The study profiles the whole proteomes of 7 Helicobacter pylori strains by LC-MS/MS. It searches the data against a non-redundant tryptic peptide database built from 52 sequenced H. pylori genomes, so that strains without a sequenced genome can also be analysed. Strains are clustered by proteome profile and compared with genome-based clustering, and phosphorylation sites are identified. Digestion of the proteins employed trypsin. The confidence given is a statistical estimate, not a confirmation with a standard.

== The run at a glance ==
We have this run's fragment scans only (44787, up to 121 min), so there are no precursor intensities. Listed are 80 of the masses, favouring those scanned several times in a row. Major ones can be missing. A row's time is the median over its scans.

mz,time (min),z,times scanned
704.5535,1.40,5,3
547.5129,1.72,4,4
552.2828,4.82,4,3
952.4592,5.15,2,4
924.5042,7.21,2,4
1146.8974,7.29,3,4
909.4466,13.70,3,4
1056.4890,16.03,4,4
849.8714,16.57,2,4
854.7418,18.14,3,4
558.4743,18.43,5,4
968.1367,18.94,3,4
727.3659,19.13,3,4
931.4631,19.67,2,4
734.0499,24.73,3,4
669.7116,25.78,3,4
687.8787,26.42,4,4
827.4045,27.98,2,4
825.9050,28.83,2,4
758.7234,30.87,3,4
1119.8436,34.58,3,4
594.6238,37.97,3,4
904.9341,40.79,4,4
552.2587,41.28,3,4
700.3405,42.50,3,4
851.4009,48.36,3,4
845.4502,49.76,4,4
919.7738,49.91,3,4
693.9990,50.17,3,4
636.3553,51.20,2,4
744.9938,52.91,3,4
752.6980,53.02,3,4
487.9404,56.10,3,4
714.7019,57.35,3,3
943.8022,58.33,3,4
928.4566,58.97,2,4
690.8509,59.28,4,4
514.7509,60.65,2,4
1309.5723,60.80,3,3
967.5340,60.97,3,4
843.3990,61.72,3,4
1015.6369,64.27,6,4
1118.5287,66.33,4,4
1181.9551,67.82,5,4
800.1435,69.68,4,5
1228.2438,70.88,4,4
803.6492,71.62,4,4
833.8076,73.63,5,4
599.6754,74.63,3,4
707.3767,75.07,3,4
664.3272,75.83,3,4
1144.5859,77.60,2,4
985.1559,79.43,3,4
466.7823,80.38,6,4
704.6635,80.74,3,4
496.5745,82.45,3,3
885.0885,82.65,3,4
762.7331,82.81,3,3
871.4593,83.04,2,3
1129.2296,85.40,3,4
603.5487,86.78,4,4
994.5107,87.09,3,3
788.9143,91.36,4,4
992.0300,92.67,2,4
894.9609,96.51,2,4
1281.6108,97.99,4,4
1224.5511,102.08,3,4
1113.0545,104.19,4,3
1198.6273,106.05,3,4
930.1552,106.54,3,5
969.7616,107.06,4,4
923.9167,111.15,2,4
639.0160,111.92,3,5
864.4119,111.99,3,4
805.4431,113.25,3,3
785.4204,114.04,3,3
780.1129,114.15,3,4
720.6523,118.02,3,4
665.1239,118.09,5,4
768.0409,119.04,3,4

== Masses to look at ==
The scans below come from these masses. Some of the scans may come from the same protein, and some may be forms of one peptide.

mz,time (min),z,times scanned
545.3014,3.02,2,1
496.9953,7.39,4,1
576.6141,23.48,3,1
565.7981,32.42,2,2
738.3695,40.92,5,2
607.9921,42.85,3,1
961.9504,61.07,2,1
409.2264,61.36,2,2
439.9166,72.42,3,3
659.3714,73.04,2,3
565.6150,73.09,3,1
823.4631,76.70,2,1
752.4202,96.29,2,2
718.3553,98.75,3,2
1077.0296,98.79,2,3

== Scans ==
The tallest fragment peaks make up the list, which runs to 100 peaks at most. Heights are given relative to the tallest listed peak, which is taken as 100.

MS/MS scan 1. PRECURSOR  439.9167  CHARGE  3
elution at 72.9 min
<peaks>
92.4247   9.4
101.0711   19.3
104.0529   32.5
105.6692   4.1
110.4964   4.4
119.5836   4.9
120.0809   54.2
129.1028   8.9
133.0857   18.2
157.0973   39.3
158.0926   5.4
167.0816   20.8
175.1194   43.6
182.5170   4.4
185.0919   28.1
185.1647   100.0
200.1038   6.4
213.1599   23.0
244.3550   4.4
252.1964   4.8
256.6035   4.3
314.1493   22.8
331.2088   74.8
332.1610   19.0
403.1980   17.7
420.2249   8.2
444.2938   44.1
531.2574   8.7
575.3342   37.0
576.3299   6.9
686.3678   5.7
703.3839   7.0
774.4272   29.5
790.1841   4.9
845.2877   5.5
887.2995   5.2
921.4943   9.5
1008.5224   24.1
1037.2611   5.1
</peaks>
Candidates, best first:
1. VIPSFAQMLGVR, near certain
From: Oxygen-insensitive NADPH nitroreductase (rdxA, A0A6S6PDE9)
Fragment matches:
185.1647: a2
331.2088: y3
120.0809: immonium F
444.2938: y4
175.1194: y1
157.0973: int(GV)
575.3342: y5
104.0529: immonium M
774.4272: y7
185.0919: int(PS)
1008.5224: y9
213.1599: b2
314.1493: int(PSF-H2O)
167.0816: int(PS-H2O)
101.0711: immonium Q
332.1610: int(PSF)
403.1980: int(PSFA)
921.4943: y8
129.1028: int(GV-CO)
531.2574: int(PSFAQ)
703.3839: y6
200.1038: int(AQ)
686.3678: y6-NH3
158.0926: y1-NH3

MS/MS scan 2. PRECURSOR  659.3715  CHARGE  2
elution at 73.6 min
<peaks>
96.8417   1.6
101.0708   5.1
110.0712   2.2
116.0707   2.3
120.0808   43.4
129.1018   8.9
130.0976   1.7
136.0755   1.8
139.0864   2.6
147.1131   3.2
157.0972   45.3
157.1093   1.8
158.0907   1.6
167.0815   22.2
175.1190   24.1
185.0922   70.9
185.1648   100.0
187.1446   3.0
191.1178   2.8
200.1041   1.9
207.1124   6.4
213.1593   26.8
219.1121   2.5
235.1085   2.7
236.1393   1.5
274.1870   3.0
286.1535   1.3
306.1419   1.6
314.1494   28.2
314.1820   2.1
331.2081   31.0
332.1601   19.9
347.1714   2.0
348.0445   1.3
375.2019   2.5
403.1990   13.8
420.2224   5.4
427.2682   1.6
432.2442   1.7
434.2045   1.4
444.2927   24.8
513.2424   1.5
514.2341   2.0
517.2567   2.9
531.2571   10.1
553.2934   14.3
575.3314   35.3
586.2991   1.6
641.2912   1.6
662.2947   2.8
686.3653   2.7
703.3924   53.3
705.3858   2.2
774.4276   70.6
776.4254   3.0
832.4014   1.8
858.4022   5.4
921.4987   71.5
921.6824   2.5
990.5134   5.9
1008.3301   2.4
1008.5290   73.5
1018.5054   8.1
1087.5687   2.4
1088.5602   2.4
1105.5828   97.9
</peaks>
The same neutral mass as scan 1, at another charge. Shared peaks include that scan's y1, y3, y4, y5, y6, y7, y8 and y9.
Candidates, best first:
1. VIPSFAQMLGVR, near certain
From: Oxygen-insensitive NADPH nitroreductase (rdxA, A0A6S6PDE9)
Fragment matches:
185.1648: a2
1105.5828: y10
1008.5290: y9
921.4987: y8
185.0922: int(PS)
774.4276: y7
703.3924: y6
157.0972: int(GV)
120.0808: immonium F
575.3314: y5
331.2081: y3
314.1494: int(PSF-H2O)
213.1593: b2
444.2927: y4
175.1190: y1
167.0815: int(PS-H2O)
332.1601: int(PSF)
553.2934: y10++
403.1990: int(PSFA)
531.2571: int(PSFAQ)
129.1018: int(GV-CO)
207.1124: int(SF-CO)
990.5134: y9-H2O
101.0708: immonium Q
274.1870: y2
191.1178: int(FA-CO)
662.2947: int(PSFAQM)
235.1085: int(SF)
686.3653: y6-NH3
219.1121: int(FA)
1088.5602: y10-NH3
1087.5687: y10-H2O
314.1820: y3-NH3
347.1714: int(FAQ)
200.1041: int(AQ)
157.1093: y1-H2O
306.1419: int(SFA)
158.0907: y1-NH3
427.2682: y4-NH3
434.2045: int(SFAQ)

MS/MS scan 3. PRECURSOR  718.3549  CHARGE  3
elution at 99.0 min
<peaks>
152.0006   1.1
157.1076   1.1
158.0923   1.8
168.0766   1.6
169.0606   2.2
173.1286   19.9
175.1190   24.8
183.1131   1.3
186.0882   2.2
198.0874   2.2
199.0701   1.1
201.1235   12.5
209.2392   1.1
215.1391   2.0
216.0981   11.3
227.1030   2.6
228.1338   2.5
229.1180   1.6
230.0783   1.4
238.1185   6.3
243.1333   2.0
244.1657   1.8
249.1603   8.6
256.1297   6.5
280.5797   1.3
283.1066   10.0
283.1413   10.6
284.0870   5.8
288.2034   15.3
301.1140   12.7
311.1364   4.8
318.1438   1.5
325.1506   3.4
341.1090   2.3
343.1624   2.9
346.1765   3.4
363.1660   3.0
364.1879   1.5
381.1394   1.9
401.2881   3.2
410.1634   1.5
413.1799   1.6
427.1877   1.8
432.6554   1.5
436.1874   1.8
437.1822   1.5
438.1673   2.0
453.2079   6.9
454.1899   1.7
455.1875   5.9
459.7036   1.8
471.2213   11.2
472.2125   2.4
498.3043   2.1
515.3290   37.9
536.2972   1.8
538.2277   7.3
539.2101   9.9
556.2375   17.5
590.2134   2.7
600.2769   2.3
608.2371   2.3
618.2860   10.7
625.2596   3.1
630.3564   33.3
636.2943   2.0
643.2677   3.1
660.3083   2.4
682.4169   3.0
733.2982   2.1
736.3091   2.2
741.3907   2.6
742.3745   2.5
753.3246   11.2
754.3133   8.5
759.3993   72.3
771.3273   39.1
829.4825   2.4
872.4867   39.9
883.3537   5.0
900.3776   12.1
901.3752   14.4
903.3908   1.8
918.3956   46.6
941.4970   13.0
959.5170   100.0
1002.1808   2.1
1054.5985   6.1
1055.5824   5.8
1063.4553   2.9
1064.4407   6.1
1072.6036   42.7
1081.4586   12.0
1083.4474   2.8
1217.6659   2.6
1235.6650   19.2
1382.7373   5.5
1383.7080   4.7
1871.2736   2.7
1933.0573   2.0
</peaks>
Candidates, best first:
1. QGDPGTSQFYLSLEDNLLR, near certain
From: Protein translocase subunit SecA (secA, O25475)
Fragment matches:
959.5170: y8
759.3993: y6
918.3956: b9
1072.6036: y9
872.4867: y7
771.3273: b8
515.3290: y4
630.3564: y5
175.1190: y1
173.1286: int(LS-CO)
1235.6650: y10
556.2375: b6
288.2034: y2
901.3752: b9-NH3
941.4970: y8-H2O
301.1140: b3
201.1235: int(LS)
900.3776: b9-H2O
1081.4586: b10
216.0981: int(SQ)
471.2213: int(PGTSQ)
753.3246: b8-H2O
618.2860: int(PGTSQF)
283.1066: b3-H2O
539.2101: b6-NH3
538.2277: b6-H2O
256.1297: int(PGT)
238.1185: int(PGT-H2O)
1054.5985: y9-H2O
1064.4407: b10-NH3
455.1875: b5
1055.5824: y9-NH3
284.0870: b3-NH3
1382.7373: y11
311.1364: int(FY)
346.1765: int(YLS-H2O)
401.2881: y3
625.2596: b7-H2O
643.2677: b7
363.1660: int(SQF)
1063.4553: b10-H2O
343.1624: int(DNL)
741.3907: y6-H2O
742.3745: y6-NH3
228.1338: int(NL)
198.0874: int(SQ-H2O)
169.0606: b2-NH3
186.0882: b2
498.3043: y4-NH3
438.1673: b5-NH3
215.1391: int(LE-CO)
243.1333: int(LE)
381.1394: b4-NH3
158.0923: a2
168.0766: b2-H2O
437.1822: b5-H2O
364.1879: int(YLS)
230.0783: int(DN)
183.1131: int(LS-H2O)
157.1076: y1-H2O

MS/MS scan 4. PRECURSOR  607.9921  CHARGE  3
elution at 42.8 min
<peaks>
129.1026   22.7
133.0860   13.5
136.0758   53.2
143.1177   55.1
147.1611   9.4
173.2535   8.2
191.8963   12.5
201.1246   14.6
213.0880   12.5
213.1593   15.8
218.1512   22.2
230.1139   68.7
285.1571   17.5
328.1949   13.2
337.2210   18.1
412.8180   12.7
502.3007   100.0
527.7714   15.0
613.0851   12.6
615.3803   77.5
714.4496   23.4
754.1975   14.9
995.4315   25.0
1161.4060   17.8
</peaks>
Candidates, best first:
1. FSSTQSELDIVLGGGIAK, very likely
From: DNA repair protein RadA (radA, P56148)
Fragment matches:
502.3007: y6
615.3803: y7
230.1139: int(TQ)
995.4315: b9
714.4496: y8
129.1026: y1-H2O
218.1512: y2
285.1571: int(LGGG)
213.1593: int(IV)
201.1246: y2-NH3

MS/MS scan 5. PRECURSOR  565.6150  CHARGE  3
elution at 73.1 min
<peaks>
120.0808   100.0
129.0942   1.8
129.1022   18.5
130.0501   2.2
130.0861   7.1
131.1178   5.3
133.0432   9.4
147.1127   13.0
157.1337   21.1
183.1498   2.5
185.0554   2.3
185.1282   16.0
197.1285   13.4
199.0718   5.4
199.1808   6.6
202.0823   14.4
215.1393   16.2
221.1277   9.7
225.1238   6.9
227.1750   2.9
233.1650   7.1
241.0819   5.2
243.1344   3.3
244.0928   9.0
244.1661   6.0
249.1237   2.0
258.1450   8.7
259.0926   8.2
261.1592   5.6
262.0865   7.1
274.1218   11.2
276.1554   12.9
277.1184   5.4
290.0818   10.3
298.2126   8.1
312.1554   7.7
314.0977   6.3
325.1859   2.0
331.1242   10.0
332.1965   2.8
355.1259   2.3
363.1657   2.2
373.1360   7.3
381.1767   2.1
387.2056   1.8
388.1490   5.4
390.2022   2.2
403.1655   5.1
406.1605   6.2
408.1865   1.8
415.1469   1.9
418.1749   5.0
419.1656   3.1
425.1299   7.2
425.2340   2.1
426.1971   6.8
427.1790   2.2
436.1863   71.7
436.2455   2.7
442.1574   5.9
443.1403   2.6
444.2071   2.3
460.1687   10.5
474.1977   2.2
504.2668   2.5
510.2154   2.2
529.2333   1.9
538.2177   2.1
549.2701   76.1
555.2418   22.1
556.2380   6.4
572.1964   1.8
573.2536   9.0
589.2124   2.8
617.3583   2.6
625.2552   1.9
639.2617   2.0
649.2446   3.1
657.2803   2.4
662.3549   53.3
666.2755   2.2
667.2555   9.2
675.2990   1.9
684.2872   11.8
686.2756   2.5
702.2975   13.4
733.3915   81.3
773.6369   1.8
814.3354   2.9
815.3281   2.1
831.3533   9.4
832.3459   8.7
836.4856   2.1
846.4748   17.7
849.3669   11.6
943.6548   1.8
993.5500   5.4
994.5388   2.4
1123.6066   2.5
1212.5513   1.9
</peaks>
Candidates, best first:
1. ELSNEEFLALLC[+57.0215]EK, near certain
From: Glucose-6-phosphate 1-dehydrogenase (zwf, Q9ZKB2)
Fragment matches:
120.0808: immonium F
733.3915: y6
549.2701: y4
436.1863: y3
662.3549: y5
555.2418: b5-H2O
157.1337: int(LA-CO)
129.1022: y1-H2O
846.4748: y7
215.1393: a2
185.1282: int(LA)
202.0823: int(SN)
702.2975: b6
147.1127: y1
276.1554: y2
684.2872: b6-H2O
849.3669: b7
274.1218: int(LC[+57.0215])
460.1687: int(SNEE)
290.0818: int(C[+57.0215]E)
331.1242: int(SNE)
831.3533: b7-H2O
133.0432: immonium C(cam)
244.0928: int(NE)
573.2536: b5
258.1450: y2-H2O
259.0926: int(EE)
298.2126: int(LAL)
312.1554: b3-H2O
373.1360: int(NEE)
130.0861: y1-NH3
262.0865: int(C[+57.0215]E-CO)
233.1650: int(FL-CO)
225.1238: b2-H2O
426.1971: b4-H2O
199.1808: int(LL-CO)
406.1605: int(EEF)
261.1592: int(FL)
277.1184: int(EF)
388.1490: int(EEF-H2O)
993.5500: y8
241.0819: int(EE-H2O)
403.1655: int(LC[+57.0215]E)
418.1749: y3-H2O
243.1344: b2
227.1750: int(LL)
332.1965: int(FLA)
355.1259: int(NEE-H2O)
444.2071: b4
390.2022: int(EFL)
427.1790: b4-NH3
249.1237: int(EF-CO)
387.2056: int(LLC[+57.0215])

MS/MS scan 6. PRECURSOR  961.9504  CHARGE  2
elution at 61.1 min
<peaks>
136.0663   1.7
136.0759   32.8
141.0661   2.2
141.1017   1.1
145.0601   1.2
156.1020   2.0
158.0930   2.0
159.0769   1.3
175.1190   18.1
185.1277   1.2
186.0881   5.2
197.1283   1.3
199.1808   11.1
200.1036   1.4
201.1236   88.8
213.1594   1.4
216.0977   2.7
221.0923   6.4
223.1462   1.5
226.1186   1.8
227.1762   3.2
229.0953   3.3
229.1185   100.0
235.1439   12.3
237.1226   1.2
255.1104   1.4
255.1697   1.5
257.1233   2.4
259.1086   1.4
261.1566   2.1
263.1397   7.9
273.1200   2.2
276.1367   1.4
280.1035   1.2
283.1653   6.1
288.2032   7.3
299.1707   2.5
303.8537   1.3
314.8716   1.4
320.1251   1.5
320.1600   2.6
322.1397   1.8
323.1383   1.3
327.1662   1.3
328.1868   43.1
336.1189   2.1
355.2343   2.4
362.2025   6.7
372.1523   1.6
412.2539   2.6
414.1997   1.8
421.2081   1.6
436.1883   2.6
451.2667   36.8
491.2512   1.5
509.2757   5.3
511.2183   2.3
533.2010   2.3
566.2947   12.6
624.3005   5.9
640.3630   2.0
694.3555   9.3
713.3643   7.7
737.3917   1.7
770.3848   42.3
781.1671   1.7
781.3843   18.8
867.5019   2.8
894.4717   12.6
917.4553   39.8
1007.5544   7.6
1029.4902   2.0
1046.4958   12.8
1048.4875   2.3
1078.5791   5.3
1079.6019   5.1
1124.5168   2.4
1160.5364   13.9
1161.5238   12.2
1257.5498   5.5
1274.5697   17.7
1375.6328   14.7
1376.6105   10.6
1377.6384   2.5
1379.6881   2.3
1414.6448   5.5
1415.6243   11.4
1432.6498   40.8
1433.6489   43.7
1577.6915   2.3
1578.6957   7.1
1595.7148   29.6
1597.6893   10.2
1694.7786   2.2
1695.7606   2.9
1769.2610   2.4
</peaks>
Candidates, best first:
1. DIVYGTNNEFGFDYLR, near certain
From: Protein translocase subunit SecA (secA, O25475)
Fragment matches:
229.1185: b2
201.1236: a2
1433.6489: y12 13C
328.1868: b3
770.3848: y6
1432.6498: y12
917.4553: y7
451.2667: y3
136.0759: immonium Y
1595.7148: y13
175.1190: y1
1274.5697: y10
1375.6328: y11
1160.5364: y9
1046.4958: y8
566.2947: y4
235.1439: int(VY-CO)
1415.6243: y12-NH3
263.1397: int(VY)
713.3643: y5
288.2032: y2
1578.6957: y13-NH3
221.0923: int(YG)
1414.6448: y12-H2O
1257.5498: y10-NH3
229.0953: int(NN)
216.0977: int(TN)
320.1600: int(VYG)
1577.6915: y13-H2O
273.1200: int(GTN)
141.0661: int(GT-H2O)
1694.7786: y14
158.0930: y1-NH3
322.1397: int(YGT)
421.2081: int(VYGT)
320.1251: int(GFD)
491.2512: b4
213.1594: int(IV)
255.1104: int(GTN-H2O)
159.0769: int(GT)

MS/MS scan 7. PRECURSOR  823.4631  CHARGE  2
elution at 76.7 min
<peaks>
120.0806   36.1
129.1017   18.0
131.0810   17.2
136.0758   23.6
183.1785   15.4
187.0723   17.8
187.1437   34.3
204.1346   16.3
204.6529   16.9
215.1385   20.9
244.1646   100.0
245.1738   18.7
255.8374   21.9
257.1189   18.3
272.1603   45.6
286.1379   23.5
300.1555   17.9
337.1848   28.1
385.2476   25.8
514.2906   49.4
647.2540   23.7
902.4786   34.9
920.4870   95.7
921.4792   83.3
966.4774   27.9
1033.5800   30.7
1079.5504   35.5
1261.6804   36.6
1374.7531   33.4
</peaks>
Candidates, best first:
1. [+57.0215]-TLLEVLPESFAITR, long shot
From: Protein translocase subunit SecA (secA, O25475), if the peptide is right
Fragment matches:
244.1646: a2
920.4870: y8
514.2906: b4
272.1603: b2
1261.6804: y11
120.0806: immonium F
902.4786: y8-H2O
187.1437: int(IT-CO)
1374.7531: y12
1033.5800: y9
385.2476: b3
215.1385: int(IT)
131.0810: a1

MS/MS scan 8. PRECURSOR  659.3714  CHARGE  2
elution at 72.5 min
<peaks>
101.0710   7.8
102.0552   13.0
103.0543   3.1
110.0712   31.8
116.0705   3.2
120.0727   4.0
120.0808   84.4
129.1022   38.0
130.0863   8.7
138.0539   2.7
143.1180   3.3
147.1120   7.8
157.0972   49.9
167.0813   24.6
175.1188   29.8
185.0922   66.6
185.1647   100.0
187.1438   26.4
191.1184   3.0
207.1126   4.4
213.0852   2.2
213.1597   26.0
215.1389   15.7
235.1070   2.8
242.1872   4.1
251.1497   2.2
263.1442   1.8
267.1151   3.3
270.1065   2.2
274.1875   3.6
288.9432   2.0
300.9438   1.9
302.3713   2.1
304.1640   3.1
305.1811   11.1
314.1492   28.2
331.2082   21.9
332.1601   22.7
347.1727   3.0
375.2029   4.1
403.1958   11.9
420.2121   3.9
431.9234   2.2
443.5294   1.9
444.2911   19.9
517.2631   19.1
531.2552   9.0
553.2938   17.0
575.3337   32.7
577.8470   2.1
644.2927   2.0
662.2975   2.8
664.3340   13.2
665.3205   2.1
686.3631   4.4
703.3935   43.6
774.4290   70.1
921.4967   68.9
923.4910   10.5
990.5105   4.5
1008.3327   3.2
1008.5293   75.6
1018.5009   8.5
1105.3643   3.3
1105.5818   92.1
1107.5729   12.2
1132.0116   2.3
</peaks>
The same neutral mass as scan 1, at another charge and at about the same time. Shared peaks include that scan's y1, y3, y4, y5, y6, y7, y8 and y9.
Candidates, best first:
1. VIPSFAQMLGVR, near certain
From: Oxygen-insensitive NADPH nitroreductase (rdxA, A0A6S6PDE9)
Fragment matches:
185.1647: a2
1105.5818: y10
120.0808: immonium F
1008.5293: y9
774.4290: y7
921.4967: y8
185.0922: int(PS)
157.0972: int(GV)
703.3935: y6
129.1022: int(GV-CO)
575.3337: y5
175.1188: y1
314.1492: int(PSF-H2O)
213.1597: b2
167.0813: int(PS-H2O)
332.1601: int(PSF)
331.2082: y3
444.2911: y4
553.2938: y10++
403.1958: int(PSFA)
531.2552: int(PSFAQ)
101.0710: immonium Q
990.5105: y9-H2O
207.1126: int(SF-CO)
686.3631: y6-NH3
274.1875: y2
347.1727: int(FAQ)
235.1070: int(SF)
662.2975: int(PSFAQM)

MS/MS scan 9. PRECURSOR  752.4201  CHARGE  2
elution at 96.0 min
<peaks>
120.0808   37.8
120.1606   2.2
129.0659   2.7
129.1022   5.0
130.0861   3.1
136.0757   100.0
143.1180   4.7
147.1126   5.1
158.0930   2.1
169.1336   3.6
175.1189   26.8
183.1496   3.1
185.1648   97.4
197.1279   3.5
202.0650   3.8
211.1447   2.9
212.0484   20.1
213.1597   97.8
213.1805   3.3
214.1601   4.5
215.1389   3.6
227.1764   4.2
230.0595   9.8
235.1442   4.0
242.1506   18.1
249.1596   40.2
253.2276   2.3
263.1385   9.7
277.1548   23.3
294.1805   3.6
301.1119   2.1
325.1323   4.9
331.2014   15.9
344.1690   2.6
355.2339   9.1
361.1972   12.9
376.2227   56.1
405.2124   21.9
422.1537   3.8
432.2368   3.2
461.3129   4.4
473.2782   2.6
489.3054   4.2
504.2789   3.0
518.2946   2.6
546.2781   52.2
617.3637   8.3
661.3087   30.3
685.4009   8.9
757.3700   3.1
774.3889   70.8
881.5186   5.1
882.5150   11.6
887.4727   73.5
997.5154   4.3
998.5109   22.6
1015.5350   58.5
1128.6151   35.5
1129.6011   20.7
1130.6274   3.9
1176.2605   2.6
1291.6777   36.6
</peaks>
Candidates, best first:
1. IVYLQILDNAWR, near certain
From: Protein translocase subunit SecA (secA, O25475)
Fragment matches:
136.0757: immonium Y
213.1597: b2
185.1648: a2
887.4727: y7
774.3889: y6
1015.5350: y8
376.2227: b3
546.2781: y4
249.1596: int(YL-CO)
1291.6777: y10
1128.6151: y9
661.3087: y5
175.1189: y1
277.1548: int(YL)
998.5109: y8-NH3
405.2124: int(YLQ)
242.1506: int(LQ)
361.1972: y2
263.1385: int(VY)
355.2339: int(LQI)
617.3637: b5
461.3129: a4
997.5154: y8-H2O
227.1764: int(IL)
489.3054: b4
235.1442: int(VY-CO)
432.2368: y3
504.2789: int(VYLQ)
344.1690: y2-NH3
518.2946: int(YLQI)
301.1119: int(DNA)
158.0930: y1-NH3

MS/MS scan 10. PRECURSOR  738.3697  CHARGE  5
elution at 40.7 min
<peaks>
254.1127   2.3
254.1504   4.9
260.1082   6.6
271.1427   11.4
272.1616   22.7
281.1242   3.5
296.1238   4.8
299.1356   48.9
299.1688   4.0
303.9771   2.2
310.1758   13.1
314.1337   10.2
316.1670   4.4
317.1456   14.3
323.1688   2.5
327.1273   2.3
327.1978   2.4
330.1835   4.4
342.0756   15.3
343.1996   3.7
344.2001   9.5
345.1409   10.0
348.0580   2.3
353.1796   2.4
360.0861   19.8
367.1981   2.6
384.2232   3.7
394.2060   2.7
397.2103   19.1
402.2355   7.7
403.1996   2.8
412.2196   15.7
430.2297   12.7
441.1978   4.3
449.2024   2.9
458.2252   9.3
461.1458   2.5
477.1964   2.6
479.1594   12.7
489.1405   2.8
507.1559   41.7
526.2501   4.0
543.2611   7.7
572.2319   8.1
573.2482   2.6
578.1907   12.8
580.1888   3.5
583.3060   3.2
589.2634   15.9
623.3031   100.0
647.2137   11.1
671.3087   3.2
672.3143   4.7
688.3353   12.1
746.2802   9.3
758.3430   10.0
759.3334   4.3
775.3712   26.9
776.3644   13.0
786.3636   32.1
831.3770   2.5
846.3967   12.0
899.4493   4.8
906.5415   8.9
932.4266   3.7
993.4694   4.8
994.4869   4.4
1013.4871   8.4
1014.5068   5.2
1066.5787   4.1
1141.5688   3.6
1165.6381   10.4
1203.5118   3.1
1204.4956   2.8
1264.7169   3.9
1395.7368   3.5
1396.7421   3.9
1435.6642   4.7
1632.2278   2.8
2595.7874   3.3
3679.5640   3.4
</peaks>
Candidates, best first:
1. SASALMVVC[+57.0215]PLRPSELLPHGHYMQNLYPESYK, very likely
From: a variant or close relative of Oxygen-insensitive NADPH nitroreductase (rdxA, A0A6S6PDE9)
Fragment matches:
623.3031: y5
299.1356: b4-H2O
786.3636: y6
272.1616: int(SAL)
397.2103: y3
412.2196: b5-H2O
317.1456: b4
310.1758: y2
430.2297: b5
314.1337: int(PSE)
344.2001: int(LMV)
1013.4871: y8
402.2355: a5
543.2611: b6-H2O
254.1504: int(SAL-H2O)
899.4493: y7
296.1238: int(PSE-H2O)
1435.6642: y11
330.1835: int(MVV)
316.1670: int(ALM)
526.2501: y4
932.4266: y15++
343.1996: int(ASAL)
403.1996: int(SALM)
477.1964: int(YPES)

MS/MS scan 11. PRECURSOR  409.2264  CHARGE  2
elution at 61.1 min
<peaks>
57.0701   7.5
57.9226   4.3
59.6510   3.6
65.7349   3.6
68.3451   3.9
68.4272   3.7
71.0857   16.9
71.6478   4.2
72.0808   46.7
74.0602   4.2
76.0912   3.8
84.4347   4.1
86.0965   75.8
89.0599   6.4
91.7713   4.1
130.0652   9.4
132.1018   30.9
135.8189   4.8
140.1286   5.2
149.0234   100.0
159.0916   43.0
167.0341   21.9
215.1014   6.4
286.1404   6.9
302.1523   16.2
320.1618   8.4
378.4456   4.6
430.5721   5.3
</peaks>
Candidates, best first:
1. VDAITWL, likely
From: Oxygen-insensitive NADPH nitroreductase (rdxA, A0A6S6PDE9), if the peptide is right
Fragment matches:
86.0965: immonium L/I
72.0808: immonium V
159.0916: immonium W
132.1018: y1
286.1404: b3
215.1014: b2
74.0602: immonium T

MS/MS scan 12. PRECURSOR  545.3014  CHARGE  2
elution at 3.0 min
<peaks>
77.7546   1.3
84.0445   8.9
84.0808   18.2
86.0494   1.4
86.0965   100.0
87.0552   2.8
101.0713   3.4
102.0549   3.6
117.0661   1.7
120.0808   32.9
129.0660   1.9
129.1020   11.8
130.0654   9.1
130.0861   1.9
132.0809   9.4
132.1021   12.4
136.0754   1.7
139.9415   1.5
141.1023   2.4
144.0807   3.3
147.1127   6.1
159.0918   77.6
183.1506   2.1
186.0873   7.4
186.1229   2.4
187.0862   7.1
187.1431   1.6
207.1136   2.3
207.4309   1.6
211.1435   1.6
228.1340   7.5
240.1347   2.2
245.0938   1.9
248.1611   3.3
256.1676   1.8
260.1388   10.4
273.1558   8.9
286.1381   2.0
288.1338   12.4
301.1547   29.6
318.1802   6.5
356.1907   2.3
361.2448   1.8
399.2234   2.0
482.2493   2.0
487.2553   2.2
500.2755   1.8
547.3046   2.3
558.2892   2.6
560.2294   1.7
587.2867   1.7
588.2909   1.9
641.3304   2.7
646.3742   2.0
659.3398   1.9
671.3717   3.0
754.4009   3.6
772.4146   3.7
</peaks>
Candidates, best first:
1. [+57.0215]-SKVDAITWL, likely
2. SK[+57.0215]VDAITWL, long shot
The doubt is over which residue is modified.
From: Oxygen-insensitive NADPH nitroreductase (rdxA, A0A6S6PDE9), if the peptide is right
Fragment matches (first sequence):
86.0965: immonium L/I
159.0918: immonium W
84.0808: immonium K-NH3
288.1338: int(TW)
132.1021: y1
260.1388: int(TW-CO)
273.1558: b2
318.1802: y2
772.4146: b7
754.4009: b7-H2O
671.3717: b6
558.2892: b5
487.2553: b4
399.2234: int(VDAI)
286.1381: int(VDA)
117.0661: a1

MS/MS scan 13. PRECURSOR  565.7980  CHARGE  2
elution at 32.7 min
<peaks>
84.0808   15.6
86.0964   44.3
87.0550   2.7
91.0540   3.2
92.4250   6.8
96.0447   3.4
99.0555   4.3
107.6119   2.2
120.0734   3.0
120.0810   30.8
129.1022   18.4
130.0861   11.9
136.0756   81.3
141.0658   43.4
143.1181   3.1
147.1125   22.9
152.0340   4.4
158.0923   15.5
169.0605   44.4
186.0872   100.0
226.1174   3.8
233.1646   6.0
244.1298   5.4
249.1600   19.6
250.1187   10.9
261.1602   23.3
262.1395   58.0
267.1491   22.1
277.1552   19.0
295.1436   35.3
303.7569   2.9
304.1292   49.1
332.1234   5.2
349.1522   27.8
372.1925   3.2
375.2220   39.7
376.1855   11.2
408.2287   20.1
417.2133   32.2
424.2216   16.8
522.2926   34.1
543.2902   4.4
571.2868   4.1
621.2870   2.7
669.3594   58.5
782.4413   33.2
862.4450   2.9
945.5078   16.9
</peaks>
Candidates, best first:
1. ANYLFFIDK, near certain
From: Protein translocase subunit SecA (secA, O25475)
Fragment matches:
186.0872: b2
136.0756: immonium Y
669.3594: y5
262.1395: y2
169.0605: b2-NH3
86.0964: immonium L/I
375.2220: y3
295.1436: int(FF)
522.2926: y4
782.4413: y6
120.0810: immonium F
349.1522: b3
261.1602: int(LF)
147.1125: y1
267.1491: int(FF-CO)
408.2287: int(LFF)
249.1600: int(YL-CO)
277.1552: int(YL)
129.1022: y1-H2O
945.5078: y7
424.2216: int(YLF)
84.0808: immonium K-NH3
158.0923: a2
130.0861: y1-NH3
376.1855: int(FID)
233.1646: int(LF-CO)
244.1298: y2-H2O
332.1234: b3-NH3
571.2868: int(YLFF)
87.0550: immonium N

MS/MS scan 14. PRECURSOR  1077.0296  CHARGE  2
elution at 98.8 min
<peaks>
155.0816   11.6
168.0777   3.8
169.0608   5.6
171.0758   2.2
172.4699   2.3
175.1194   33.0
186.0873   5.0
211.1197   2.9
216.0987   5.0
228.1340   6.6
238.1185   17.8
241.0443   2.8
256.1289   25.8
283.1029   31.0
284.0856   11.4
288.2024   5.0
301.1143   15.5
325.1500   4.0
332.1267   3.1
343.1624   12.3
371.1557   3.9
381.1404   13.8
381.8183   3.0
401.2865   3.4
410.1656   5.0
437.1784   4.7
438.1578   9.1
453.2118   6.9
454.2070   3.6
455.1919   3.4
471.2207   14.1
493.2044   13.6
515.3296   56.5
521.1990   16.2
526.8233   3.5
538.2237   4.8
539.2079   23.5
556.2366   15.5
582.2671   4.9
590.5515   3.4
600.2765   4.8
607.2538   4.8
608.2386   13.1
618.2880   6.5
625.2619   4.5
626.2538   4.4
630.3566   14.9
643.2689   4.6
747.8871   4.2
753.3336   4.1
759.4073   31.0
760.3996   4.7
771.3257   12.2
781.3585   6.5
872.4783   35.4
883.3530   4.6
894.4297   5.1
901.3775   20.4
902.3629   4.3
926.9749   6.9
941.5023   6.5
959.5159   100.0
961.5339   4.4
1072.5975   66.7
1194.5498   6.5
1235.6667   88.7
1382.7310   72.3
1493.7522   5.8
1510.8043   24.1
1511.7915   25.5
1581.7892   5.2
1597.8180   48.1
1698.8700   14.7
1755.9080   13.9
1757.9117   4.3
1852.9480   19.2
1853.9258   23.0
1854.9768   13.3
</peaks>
The same neutral mass as scan 3, at another charge and at about the same time. Shared peaks include that scan's y4, y5, y6, y7, y8, y9, y10 and y11.
Candidates, best first:
1. QGDPGTSQFYLSLEDNLLR, near certain
From: Protein translocase subunit SecA (secA, O25475)
Fragment matches:
959.5159: y8
1235.6667: y10
1382.7310: y11
1072.5975: y9
515.3296: y4
1597.8180: y13
872.4783: y7
175.1194: y1
283.1029: b3-H2O
759.4073: y6
256.1289: int(PGT)
1510.8043: y12
539.2079: b6-NH3
901.3775: b9-NH3
1852.9480: y16
238.1185: int(PGT-H2O)
301.1143: b3
556.2366: b6
630.3566: y5
1698.8700: y14
471.2207: int(PGTSQ)
1755.9080: y15
381.1404: b4-NH3
343.1624: int(DNL)
771.3257: b8
155.0816: int(PG)
284.0856: b3-NH3
438.1578: b5-NH3
926.9749: y16++
228.1340: int(NL)
941.5023: y8-H2O
1194.5498: b11
618.2880: int(PGTSQF)
1493.7522: y12-NH3
169.0608: b2-NH3
288.2024: y2
186.0873: b2
216.0987: int(SQ)
538.2237: b6-H2O
437.1784: b5-H2O
643.2689: b7
625.2619: b7-H2O
371.1557: int(DPGT)
168.0777: b2-H2O
401.2865: y3
455.1919: b5

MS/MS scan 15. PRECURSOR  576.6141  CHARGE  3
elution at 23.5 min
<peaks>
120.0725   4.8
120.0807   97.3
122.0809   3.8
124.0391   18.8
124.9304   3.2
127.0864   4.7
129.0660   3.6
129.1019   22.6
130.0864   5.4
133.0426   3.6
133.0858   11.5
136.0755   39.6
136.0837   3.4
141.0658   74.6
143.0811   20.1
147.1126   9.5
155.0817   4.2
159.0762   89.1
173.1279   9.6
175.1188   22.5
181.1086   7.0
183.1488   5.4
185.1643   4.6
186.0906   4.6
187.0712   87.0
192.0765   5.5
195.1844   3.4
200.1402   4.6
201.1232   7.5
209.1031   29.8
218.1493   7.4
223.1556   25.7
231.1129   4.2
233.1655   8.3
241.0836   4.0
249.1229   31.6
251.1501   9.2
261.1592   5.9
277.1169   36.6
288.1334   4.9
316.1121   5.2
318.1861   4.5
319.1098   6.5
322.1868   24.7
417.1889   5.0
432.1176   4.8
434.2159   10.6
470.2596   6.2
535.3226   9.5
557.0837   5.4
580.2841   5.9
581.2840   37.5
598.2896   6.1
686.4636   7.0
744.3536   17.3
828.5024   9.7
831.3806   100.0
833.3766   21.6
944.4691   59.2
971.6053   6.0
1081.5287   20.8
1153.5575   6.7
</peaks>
Candidates, best first:
1. GEEFLAHISYFC[+57.0215]VR, near certain
From: a variant or close relative of Glucose-6-phosphate 1-dehydrogenase (zwf, Q9ZKB2)
Fragment matches:
831.3806: y6
120.0807: immonium F
159.0762: a2
187.0712: b2
944.4691: y7
136.0755: immonium Y
581.2840: y4
277.1169: int(EF)
249.1229: int(EF-CO)
209.1031: y3-NH3++
223.1556: int(HI-CO)
322.1868: int(LAH)
175.1188: y1
1081.5287: y8
744.3536: y5
434.2159: y3
173.1279: int(IS-CO)
251.1501: int(HI)
233.1655: int(FL-CO)
201.1232: int(IS)
261.1592: int(FL)
316.1121: b3
417.1889: y3-NH3
133.0426: immonium C(cam)

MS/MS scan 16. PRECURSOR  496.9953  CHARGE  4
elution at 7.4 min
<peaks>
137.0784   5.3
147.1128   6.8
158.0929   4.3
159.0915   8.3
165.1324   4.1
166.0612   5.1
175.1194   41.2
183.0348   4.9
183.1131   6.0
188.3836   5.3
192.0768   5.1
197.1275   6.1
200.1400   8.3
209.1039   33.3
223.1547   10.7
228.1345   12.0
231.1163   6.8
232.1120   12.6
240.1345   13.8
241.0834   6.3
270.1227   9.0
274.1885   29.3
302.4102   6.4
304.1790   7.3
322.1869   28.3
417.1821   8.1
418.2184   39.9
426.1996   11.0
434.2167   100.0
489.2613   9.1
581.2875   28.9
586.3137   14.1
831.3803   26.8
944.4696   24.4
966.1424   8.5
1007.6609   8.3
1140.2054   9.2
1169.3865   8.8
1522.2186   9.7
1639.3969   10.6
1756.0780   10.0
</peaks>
Relative to scan 15, the neutral mass is about 257.13 Da heavier. Recurring here: scan 15's y1, y3, y4, y6 and y7.
Candidates, best first:
1. EKGEEFLAHISYFC[+57.0215]VR, very likely
From: a variant or close relative of Glucose-6-phosphate 1-dehydrogenase (zwf, Q9ZKB2)
Fragment matches:
434.2167: y3
175.1194: y1
209.1039: int(AH)
274.1885: y2
581.2875: y4
322.1869: int(LAH)
831.3803: y6
944.4696: y7
240.1345: b2-H2O
426.1996: b4-H2O
158.0929: y1-NH3

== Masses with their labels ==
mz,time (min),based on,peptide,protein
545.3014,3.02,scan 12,[+57.0215]-SKVDAITWL (uncertain),"rdxA, if the peptide is right"
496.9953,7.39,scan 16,EKGEEFLAHISYFC[+57.0215]VR,a variant or close relative of zwf
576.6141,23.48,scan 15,GEEFLAHISYFC[+57.0215]VR,a variant or close relative of zwf
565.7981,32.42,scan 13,ANYLFFIDK,secA
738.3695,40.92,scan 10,SASALMVVC[+57.0215]PLRPSELLPHGHYMQNLYPESYK,a variant or close relative of rdxA
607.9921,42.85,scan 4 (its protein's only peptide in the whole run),FSSTQSELDIVLGGGIAK,radA (rests on one peptide)
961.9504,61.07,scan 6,DIVYGTNNEFGFDYLR,secA
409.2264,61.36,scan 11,VDAITWL (uncertain),"rdxA, if the peptide is right"
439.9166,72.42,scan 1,VIPSFAQMLGVR,rdxA
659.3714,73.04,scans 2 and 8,VIPSFAQMLGVR,rdxA
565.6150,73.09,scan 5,ELSNEEFLALLC[+57.0215]EK,zwf
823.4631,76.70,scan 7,[+57.0215]-TLLEVLPESFAITR (only a guess),"secA, if the peptide is right"
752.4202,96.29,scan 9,IVYLQILDNAWR,secA
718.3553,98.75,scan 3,QGDPGTSQFYLSLEDNLLR,secA
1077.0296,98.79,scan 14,QGDPGTSQFYLSLEDNLLR,secA

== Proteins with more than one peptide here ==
- Scans 1, 2, 8 and 10: 2 peptides of Oxygen-insensitive NADPH nitroreductase (rdxA, A0A6S6PDE9) or of its close relatives. Scans 11 and 12 may belong here too.
- Scans 3, 6, 9, 13 and 14: 4 peptides of Protein translocase subunit SecA (secA, O25475). These scans cover residues 180-195, 305-313, 538-556 and 721-732 of its 865 residues. Scan 7 may belong here too.
- Scans 5, 15 and 16: 3 peptides of Glucose-6-phosphate 1-dehydrogenase (zwf, Q9ZKB2) or of its close relatives.